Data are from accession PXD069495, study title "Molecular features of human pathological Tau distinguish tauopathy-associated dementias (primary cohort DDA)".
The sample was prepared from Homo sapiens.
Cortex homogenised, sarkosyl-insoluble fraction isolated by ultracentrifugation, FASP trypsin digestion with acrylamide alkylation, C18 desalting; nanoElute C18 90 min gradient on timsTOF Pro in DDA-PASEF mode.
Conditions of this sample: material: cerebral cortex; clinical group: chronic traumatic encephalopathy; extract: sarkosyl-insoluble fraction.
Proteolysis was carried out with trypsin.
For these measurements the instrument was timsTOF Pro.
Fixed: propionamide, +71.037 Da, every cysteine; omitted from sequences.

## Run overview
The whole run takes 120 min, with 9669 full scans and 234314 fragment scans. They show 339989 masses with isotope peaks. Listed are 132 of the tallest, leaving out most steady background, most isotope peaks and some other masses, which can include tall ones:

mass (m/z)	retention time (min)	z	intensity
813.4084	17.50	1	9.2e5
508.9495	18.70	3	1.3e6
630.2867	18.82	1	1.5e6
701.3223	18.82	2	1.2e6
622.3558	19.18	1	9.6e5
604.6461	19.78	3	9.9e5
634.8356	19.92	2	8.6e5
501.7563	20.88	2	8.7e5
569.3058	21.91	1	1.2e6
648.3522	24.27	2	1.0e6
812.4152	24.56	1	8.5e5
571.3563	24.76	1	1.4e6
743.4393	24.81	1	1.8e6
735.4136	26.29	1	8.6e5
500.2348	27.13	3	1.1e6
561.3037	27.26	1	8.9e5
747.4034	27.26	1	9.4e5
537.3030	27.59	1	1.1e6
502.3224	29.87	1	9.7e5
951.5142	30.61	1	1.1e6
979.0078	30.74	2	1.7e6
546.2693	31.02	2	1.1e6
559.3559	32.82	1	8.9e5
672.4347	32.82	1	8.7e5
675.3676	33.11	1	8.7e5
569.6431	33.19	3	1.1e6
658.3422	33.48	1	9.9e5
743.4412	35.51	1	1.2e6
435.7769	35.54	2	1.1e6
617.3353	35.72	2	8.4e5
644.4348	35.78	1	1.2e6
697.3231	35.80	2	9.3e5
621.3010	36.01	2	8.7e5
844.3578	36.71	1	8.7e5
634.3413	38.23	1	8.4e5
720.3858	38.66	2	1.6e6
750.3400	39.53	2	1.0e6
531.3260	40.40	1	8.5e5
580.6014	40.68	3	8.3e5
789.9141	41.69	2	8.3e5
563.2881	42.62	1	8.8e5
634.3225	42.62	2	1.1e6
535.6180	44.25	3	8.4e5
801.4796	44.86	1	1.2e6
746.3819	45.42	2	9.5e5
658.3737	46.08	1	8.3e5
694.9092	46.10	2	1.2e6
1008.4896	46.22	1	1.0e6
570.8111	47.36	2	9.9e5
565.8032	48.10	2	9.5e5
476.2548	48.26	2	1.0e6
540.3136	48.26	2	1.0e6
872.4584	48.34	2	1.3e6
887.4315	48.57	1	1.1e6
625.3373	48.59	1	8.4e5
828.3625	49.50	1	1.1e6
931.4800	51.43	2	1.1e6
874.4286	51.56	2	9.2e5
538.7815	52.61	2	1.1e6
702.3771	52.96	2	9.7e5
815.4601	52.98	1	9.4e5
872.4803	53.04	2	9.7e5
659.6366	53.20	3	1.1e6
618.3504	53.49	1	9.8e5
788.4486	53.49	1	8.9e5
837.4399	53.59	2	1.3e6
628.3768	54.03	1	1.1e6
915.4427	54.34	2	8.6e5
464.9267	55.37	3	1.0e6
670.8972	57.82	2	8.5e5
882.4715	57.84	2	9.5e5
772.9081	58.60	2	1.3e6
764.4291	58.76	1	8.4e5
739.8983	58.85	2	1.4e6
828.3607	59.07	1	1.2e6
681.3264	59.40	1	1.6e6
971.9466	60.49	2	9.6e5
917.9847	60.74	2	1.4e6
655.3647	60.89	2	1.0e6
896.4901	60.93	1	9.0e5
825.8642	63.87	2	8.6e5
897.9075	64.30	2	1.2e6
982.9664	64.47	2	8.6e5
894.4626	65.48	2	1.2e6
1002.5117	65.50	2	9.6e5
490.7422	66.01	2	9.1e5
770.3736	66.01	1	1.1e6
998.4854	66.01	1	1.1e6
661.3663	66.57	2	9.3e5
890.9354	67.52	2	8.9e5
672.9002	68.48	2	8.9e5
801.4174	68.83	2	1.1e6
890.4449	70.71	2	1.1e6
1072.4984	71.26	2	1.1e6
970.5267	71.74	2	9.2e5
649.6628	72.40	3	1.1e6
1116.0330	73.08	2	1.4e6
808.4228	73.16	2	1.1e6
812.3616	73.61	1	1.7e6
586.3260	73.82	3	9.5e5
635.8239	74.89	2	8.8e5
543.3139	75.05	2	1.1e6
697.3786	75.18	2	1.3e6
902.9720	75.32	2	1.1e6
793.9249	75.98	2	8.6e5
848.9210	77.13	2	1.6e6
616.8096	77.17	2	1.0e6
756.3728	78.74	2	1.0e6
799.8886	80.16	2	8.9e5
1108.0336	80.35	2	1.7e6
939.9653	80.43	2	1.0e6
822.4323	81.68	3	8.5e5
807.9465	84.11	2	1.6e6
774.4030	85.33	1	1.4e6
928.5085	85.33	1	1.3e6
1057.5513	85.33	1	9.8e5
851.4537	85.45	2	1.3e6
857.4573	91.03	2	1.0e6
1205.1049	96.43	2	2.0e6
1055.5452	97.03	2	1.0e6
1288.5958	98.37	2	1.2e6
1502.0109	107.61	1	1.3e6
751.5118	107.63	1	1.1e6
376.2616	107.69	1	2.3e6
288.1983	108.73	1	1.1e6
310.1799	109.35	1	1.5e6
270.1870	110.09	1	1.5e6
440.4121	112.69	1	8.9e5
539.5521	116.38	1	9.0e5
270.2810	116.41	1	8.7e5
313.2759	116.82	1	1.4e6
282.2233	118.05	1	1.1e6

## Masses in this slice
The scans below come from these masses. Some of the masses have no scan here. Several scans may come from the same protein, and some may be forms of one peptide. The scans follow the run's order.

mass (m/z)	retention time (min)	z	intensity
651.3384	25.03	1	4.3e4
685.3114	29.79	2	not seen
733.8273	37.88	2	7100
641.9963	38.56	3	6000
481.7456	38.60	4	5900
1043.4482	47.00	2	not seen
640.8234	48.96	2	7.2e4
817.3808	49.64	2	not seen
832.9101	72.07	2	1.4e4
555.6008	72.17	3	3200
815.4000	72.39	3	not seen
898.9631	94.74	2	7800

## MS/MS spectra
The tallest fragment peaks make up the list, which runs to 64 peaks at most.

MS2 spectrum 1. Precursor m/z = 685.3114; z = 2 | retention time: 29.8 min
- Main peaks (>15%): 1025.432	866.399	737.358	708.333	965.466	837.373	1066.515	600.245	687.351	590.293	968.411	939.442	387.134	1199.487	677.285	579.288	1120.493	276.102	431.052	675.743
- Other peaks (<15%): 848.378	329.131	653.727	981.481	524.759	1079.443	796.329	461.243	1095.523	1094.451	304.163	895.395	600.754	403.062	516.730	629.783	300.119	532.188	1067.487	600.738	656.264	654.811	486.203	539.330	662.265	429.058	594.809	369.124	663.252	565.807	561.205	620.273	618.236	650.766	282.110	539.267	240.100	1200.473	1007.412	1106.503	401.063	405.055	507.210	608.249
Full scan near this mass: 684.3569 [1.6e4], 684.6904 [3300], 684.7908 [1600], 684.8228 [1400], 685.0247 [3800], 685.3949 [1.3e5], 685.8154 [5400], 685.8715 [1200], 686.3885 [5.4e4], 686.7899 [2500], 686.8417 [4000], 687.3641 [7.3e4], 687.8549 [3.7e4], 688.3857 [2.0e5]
Marked peaks: y(4) at 461.243 | y(5) at 590.293 | y(6) at 737.358 | y(7) at 866.399 | y(8) at 965.466 | y(9) at 1066.515 | b(9) at 1094.451 | y(9)-H2O++ at 524.759 | b(3)-H2O at 387.134 | b(4)-H2O at 486.203 | a(2) at 276.102
Sequence: ECTVEFEGQTR (secure, 99%)
Source protein: Vacuolar protein sorting-associated protein 8 homolog (VPS8, Q8N3P4)
Probably mixed in: ATCGMEEEQFR (2+), giving y(4) at 579.288 | y(5) at 708.333 | y(6) at 837.373 | y(7) at 968.411 | y(8) at 1025.432 | y(9) at 1199.487

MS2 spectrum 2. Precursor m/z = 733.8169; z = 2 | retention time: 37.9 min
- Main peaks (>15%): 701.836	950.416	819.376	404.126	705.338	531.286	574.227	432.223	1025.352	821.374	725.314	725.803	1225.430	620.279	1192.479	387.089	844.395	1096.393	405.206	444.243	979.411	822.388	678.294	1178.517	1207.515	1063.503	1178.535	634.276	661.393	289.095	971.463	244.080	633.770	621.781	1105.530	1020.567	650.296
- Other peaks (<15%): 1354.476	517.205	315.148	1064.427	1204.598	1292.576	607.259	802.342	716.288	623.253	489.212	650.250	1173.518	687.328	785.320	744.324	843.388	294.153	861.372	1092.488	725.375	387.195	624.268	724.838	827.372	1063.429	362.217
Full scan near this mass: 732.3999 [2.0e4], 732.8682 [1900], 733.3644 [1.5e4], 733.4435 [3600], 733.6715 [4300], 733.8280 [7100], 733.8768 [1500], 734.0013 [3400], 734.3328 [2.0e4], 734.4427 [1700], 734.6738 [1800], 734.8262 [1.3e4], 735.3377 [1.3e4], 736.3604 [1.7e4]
Marked peaks: y(3) at 432.223 | y(4) at 531.286 | y(5) at 705.338 | y(6) at 819.376 | y(7) at 950.416 | y(8) at 1063.503 | y(9) at 1178.535 | y(10) at 1292.576 | b(2) at 289.095 | b(3) at 404.126 | b(4) at 517.205 | y(5)-H2O at 687.328 | y(6)-NH3 at 802.342 | b(3)-NH3 at 387.089 | a(4) at 489.212
Sequence: CNDLMNCVQER (secure, 99%)
Source protein: Protein kinase C and casein kinase substrate in neurons protein 1 (PACSIN1, Q9BY11)

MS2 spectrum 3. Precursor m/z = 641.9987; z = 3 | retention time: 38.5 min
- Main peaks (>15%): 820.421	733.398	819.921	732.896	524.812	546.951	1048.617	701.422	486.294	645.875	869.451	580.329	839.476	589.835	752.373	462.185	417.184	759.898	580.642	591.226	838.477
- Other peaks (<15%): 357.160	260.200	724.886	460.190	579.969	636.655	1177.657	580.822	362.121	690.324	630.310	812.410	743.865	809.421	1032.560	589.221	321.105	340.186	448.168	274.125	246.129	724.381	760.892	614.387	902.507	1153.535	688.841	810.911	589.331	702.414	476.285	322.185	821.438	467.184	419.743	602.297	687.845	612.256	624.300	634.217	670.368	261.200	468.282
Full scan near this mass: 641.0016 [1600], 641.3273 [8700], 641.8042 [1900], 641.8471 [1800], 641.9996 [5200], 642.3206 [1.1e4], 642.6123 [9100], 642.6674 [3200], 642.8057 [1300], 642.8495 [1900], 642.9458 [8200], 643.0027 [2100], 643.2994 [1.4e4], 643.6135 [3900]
Marked peaks: y(2) at 260.200 | y(4) at 486.294 | y(5) at 614.387 | y(6) at 701.422 | y(7) at 838.477 | y(7)++ at 419.743 | y(8)++ at 476.285 | y(9) at 1048.617 | y(9)++ at 524.812 | y(10) at 1177.657 | y(10)++ at 589.331 | y(11)++ at 645.875 | y(12)++ at 732.896 | y(13)++ at 819.921 | y(13)+++ at 546.951 | y(14)++ at 869.451 | y(14)+++ at 579.969 | b(4) at 460.190 | y(4)-H2O at 468.282 | y(10)-H2O++ at 580.329 | y(10)-NH3++ at 580.822 | y(12)-NH3++ at 724.381 | y(13)-H2O++ at 810.911 | internal IEP at 340.186 | internal CIE at 417.184 | internal VCC at 448.168 | internal CCI at 462.185 | internal CCIE at 591.226 | y(12)-NH3++ isotope at 724.886 | y(12)++ isotope at 733.398 | y(13)++ isotope at 820.421
Sequence: GEVCCIEPLHSKPELK (secure, 99%)
Source protein: Vacuolar protein sorting-associated protein 8 homolog (VPS8, Q8N3P4)

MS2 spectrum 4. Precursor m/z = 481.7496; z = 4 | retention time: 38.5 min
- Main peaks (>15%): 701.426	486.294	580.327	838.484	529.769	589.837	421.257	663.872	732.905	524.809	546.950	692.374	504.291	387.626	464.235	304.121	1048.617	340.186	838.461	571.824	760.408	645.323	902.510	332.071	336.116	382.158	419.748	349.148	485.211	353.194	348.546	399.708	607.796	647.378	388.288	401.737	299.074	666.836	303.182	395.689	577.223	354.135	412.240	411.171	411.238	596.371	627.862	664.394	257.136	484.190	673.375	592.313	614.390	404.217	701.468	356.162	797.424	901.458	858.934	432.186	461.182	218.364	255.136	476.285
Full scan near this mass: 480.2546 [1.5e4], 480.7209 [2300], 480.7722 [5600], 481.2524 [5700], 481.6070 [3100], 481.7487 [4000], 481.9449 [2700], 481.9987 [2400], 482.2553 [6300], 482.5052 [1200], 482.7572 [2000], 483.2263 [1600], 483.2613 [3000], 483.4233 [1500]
Same neutral mass as scan 3, in a different charge state and at about the same time. Recurring here: scan 3's y(6), y(7), y(7)++, y(8)++, y(9), y(9)++, y(12)++ and y(13)+++.
Marked peaks: y(4) at 486.294 | y(5) at 614.390 | y(6) at 701.426 | y(7) at 838.484 | y(7)++ at 419.748 | y(8)++ at 476.285 | y(9) at 1048.617 | y(9)++ at 524.809 | y(12)++ at 732.905 | y(13)+++ at 546.950 | y(5)-H2O at 596.371 | y(10)-H2O++ at 580.327 | internal IEP at 340.186 | internal HSK at 353.194
Sequence: GEVCCIEPLHSKPELK (secure, 99%)
Source protein: Vacuolar protein sorting-associated protein 8 homolog (VPS8, Q8N3P4)

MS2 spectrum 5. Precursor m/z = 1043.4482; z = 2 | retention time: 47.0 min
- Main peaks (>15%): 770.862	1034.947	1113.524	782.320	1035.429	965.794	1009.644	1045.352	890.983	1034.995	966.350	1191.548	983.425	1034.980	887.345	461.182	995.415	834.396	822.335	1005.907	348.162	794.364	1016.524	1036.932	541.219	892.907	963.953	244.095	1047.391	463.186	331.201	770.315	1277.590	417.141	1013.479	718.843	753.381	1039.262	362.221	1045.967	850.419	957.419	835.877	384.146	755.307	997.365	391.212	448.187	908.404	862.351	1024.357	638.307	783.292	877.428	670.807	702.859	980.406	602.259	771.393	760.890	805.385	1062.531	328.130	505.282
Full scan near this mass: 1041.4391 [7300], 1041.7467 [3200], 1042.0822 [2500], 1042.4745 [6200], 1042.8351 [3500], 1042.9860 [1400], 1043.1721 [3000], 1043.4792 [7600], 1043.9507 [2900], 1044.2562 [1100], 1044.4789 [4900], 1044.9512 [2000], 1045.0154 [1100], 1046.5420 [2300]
Marked peaks: y(4) at 505.282 | y(9) at 1062.531 | y(10) at 1191.548 | y(13)++ at 770.862 | b(3) at 417.141 | b(8) at 1024.357 | b(13)-H2O++ at 782.320 | precursor-NH3++ at 1034.947
Sequence: [Acetyl]-MENEPDHENVEQSLCAK (probable, 90%)
Source protein: Vacuolar protein sorting-associated protein 8 homolog (VPS8, Q8N3P4)

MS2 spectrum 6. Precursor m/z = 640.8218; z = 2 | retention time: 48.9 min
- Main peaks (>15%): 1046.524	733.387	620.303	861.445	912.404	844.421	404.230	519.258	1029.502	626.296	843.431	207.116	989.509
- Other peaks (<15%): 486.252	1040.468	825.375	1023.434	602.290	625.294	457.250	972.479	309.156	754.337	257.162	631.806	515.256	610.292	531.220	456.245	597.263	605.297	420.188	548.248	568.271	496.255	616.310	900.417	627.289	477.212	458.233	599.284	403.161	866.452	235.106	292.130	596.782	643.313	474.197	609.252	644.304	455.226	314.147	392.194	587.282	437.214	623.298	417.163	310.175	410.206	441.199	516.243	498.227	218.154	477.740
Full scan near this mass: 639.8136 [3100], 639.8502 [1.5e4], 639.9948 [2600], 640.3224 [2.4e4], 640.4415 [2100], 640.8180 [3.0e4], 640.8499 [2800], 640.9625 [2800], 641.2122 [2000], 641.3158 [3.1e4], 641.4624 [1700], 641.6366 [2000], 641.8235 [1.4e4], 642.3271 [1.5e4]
Marked peaks: y(2) at 218.154 | y(3) at 404.230 | y(4) at 519.258 | y(5) at 620.303 | y(6) at 733.387 | y(7) at 861.445 | y(8) at 989.509 | y(9) at 1046.524 | y(10)++ at 605.297 | b(2) at 235.106 | b(3) at 292.130 | b(4) at 420.188 | b(5) at 548.248 | y(5)-H2O at 602.290 | y(7)-H2O at 843.431 | y(7)-NH3 at 844.421 | y(8)-NH3 at 972.479 | y(8)-H2O++ at 486.252 | y(9)-NH3 at 1029.502 | y(9)-NH3++ at 515.256 | y(10)-NH3++ at 596.782 | b(4)-NH3 at 403.161 | b(5)-NH3 at 531.220 | b(6)-H2O at 643.313 | b(6)-NH3 at 644.304 | a(2) at 207.116 | a(4) at 392.194 | precursor-H2O++ at 631.806 | internal GQQ at 314.147 | internal TDWA at 474.197 | internal YGQQ at 477.212 | internal LTDW at 516.243
Sequence: AYGQQLTDWAK (secure, 99%)
Source protein: Protein kinase C and casein kinase substrate in neurons protein 1 (PACSIN1, Q9BY11)

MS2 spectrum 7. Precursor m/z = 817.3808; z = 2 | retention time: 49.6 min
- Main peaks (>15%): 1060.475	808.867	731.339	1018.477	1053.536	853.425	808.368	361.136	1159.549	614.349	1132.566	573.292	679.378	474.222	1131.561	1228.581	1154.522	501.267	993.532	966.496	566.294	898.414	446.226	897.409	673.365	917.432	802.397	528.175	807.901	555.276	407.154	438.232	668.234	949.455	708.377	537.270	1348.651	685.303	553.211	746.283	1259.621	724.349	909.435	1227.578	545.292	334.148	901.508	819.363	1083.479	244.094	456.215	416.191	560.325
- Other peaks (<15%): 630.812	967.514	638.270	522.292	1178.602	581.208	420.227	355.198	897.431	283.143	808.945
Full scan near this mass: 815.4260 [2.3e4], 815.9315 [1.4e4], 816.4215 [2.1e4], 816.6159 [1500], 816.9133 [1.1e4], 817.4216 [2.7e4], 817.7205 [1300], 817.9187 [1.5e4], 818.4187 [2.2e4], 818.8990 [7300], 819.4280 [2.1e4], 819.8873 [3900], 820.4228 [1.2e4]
Marked peaks: y(3) at 438.232 | y(4) at 566.294 | y(5) at 679.378 | y(6) at 853.425 | y(7) at 966.496 | y(8) at 1053.536 | y(9) at 1227.578 | b(2) at 244.094 | b(3) at 407.154 | b(4) at 581.208 | b(5) at 668.234 | y(3)-H2O at 420.227 | a(4) at 553.211 | precursor-H2O++ at 808.368 | precursor-NH3++ at 808.867
Sequence: QDYCSICLQQYK (secure, 99%)
Source protein: Vacuolar protein sorting-associated protein 8 homolog (VPS8, Q8N3P4)
Probably mixed in: ALTSQLTDEELAQGR (2+), giving b(5) at 501.267 | b(6) at 614.349 | y(6) at 673.365 | y(8) at 917.432 | y(9) at 1018.477 | y(10) at 1131.561 | y(11) at 1259.621

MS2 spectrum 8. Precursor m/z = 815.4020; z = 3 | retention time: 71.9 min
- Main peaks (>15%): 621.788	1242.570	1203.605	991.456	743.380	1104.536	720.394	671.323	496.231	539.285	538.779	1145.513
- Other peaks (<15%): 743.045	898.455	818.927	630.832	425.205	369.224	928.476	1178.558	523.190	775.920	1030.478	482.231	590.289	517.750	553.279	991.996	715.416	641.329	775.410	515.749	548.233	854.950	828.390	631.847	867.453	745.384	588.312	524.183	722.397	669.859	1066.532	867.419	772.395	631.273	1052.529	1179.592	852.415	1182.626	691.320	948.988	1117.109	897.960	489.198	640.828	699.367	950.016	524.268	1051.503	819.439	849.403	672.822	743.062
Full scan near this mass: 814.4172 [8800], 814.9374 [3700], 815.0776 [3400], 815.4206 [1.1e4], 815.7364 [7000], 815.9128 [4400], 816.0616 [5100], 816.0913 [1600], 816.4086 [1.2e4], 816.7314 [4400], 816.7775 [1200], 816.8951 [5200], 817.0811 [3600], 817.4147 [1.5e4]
Marked peaks: y(6) at 852.415 | y(8) at 1051.503 | b(7) at 699.367 | b(12)++ at 640.828 | b(18)++ at 991.996 | b(12)++ isotope at 641.329
Sequence: KGTSEPVLDPQQIQAFDQLCR (uncertain, 60%); ESPFSTSASPLLSGSQHFDVPPR via the M+1 peak (outside chance, 20%)
More than one sequence is compatible with the scan.
Source protein: Vacuolar protein sorting-associated protein 8 homolog (VPS8, Q8N3P4), if the peptide is right
Probably mixed in: MDLEKPNYIVPDYM[Oxidation]PVVYDK (3+), giving y(3) at 425.205 | y(4) at 524.268 | y(6) at 720.394 | b(7) at 828.390 | b(8) at 991.456 | b(9) at 1104.536 | y(9) at 1145.513 | b(10) at 1203.605 | y(10) at 1242.570

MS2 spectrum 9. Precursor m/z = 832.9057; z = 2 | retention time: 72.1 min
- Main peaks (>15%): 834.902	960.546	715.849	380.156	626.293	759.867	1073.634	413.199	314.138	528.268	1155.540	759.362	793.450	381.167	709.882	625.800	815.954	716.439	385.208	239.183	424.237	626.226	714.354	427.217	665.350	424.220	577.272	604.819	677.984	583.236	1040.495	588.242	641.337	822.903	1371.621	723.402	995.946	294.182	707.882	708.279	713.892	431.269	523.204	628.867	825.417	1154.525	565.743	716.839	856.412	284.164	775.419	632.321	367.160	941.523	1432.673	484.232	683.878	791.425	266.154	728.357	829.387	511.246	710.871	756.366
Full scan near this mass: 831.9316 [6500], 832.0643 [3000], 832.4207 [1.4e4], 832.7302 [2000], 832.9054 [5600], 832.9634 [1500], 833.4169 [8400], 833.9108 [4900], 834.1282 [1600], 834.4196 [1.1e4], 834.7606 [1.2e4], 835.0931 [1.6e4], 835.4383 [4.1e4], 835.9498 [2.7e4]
Marked peaks: y(2) at 294.182 | y(5) at 665.350 | y(6) at 793.450 | y(9) at 1154.525 | y(11)++ at 715.849 | y(12)++ at 759.362 | b(4) at 511.246 | b(5) at 626.293 | b(11) at 1371.621 | y(10)-NH3++ at 625.800 | b(3)-H2O at 380.156 | y(12)++ isotope at 759.867
Sequence: FSYIDMDKELEFK (secure, 99%)
Source protein: Vacuolar protein sorting-associated protein 8 homolog (VPS8, Q8N3P4)

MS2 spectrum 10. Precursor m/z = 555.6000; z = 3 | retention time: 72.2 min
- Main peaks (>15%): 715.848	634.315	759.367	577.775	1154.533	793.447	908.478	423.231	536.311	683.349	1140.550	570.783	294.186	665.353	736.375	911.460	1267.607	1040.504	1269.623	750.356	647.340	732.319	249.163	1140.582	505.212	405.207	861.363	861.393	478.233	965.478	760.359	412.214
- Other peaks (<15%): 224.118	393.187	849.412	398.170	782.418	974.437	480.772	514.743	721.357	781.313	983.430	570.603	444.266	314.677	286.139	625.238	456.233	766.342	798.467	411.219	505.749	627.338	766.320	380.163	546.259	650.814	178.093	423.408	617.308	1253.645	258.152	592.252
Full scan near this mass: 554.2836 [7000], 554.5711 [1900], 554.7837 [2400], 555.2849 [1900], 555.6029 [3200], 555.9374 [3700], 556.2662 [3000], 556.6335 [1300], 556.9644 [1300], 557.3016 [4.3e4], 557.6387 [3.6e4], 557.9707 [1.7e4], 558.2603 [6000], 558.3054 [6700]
The same neutral mass as scan 9, in a different charge state and at about the same time. Recurring here: scan 9's y(2), y(5), y(6), y(9), y(11)++ and y(12)++.
Marked peaks: y(2) at 294.186 | y(3) at 423.231 | y(4) at 536.311 | y(5) at 665.353 | y(6) at 793.447 | y(7) at 908.478 | y(9) at 1154.533 | y(9)++ at 577.775 | y(10) at 1267.607 | y(10)++ at 634.315 | y(11)++ at 715.848 | y(12)++ at 759.367 | b(3) at 398.170 | y(3)-H2O at 405.207 | y(5)-H2O at 647.340 | y(12)-H2O++ at 750.356 | b(3)-H2O at 380.163 | b(8)-NH3 at 983.430
Sequence: FSYIDMDKELEFK (secure, 99%)
Source protein: Vacuolar protein sorting-associated protein 8 homolog (VPS8, Q8N3P4)

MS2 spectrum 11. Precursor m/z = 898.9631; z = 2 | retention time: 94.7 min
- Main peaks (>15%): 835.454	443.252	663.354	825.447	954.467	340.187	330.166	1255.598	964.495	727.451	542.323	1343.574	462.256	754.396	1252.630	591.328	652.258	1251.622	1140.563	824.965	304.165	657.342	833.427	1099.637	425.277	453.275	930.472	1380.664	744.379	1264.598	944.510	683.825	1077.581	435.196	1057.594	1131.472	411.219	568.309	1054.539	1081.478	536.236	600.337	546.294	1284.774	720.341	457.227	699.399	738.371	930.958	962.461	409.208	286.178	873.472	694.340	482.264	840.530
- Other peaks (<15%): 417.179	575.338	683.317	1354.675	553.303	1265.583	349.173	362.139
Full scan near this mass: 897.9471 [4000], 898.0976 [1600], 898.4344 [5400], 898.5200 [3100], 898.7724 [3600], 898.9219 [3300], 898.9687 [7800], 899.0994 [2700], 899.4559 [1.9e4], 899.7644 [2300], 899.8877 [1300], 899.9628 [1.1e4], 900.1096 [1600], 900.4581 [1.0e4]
Marked peaks: y(3) at 349.173 | y(4) at 462.256 | y(5) at 575.338 | y(7) at 835.454 | y(8) at 964.495 | y(9) at 1077.581 | y(10) at 1251.622 | y(11) at 1380.664 | b(3) at 304.165 | b(5) at 546.294 | b(6) at 720.341 | b(7) at 833.427 | b(8) at 962.461 | y(12)-H2O++ at 738.371 | internal LEP at 340.187 | internal LEC at 417.179 | y(10) isotope at 1252.630
Sequence: GVFLECLEPYILSDK (secure, 99%)
Source protein: Vacuolar protein sorting-associated protein 8 homolog (VPS8, Q8N3P4)

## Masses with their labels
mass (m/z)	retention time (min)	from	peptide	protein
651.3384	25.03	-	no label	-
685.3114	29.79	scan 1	ECTVEFEGQTR	VPS8
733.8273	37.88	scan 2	CNDLMNCVQER	PACSIN1
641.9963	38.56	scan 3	GEVCCIEPLHSKPELK	VPS8
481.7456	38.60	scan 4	GEVCCIEPLHSKPELK	VPS8
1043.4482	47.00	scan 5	[Acetyl]-MENEPDHENVEQSLCAK	VPS8
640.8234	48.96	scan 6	AYGQQLTDWAK	PACSIN1
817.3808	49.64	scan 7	QDYCSICLQQYK	VPS8
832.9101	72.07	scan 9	FSYIDMDKELEFK	VPS8
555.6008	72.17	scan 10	FSYIDMDKELEFK	VPS8
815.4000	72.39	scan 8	KGTSEPVLDPQQIQAFDQLCR (uncertain)	VPS8, if the peptide is right
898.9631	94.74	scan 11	GVFLECLEPYILSDK	VPS8

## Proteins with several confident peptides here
- Scans 1, 3, 4, 5, 7, 9, 10 and 11: 6 peptides of Vacuolar protein sorting-associated protein 8 homolog (VPS8, Q8N3P4). These scans cover residues 1-17, 36-48, 293-308, 613-627, 1255-1266 and 1293-1303 of its 1428 residues. Scan 8 may belong here too.
- Scans 2 and 6: 2 peptides of Protein kinase C and casein kinase substrate in neurons protein 1 (PACSIN1, Q9BY11). These scans cover residues 39-49 and 55-65 of its 444 residues.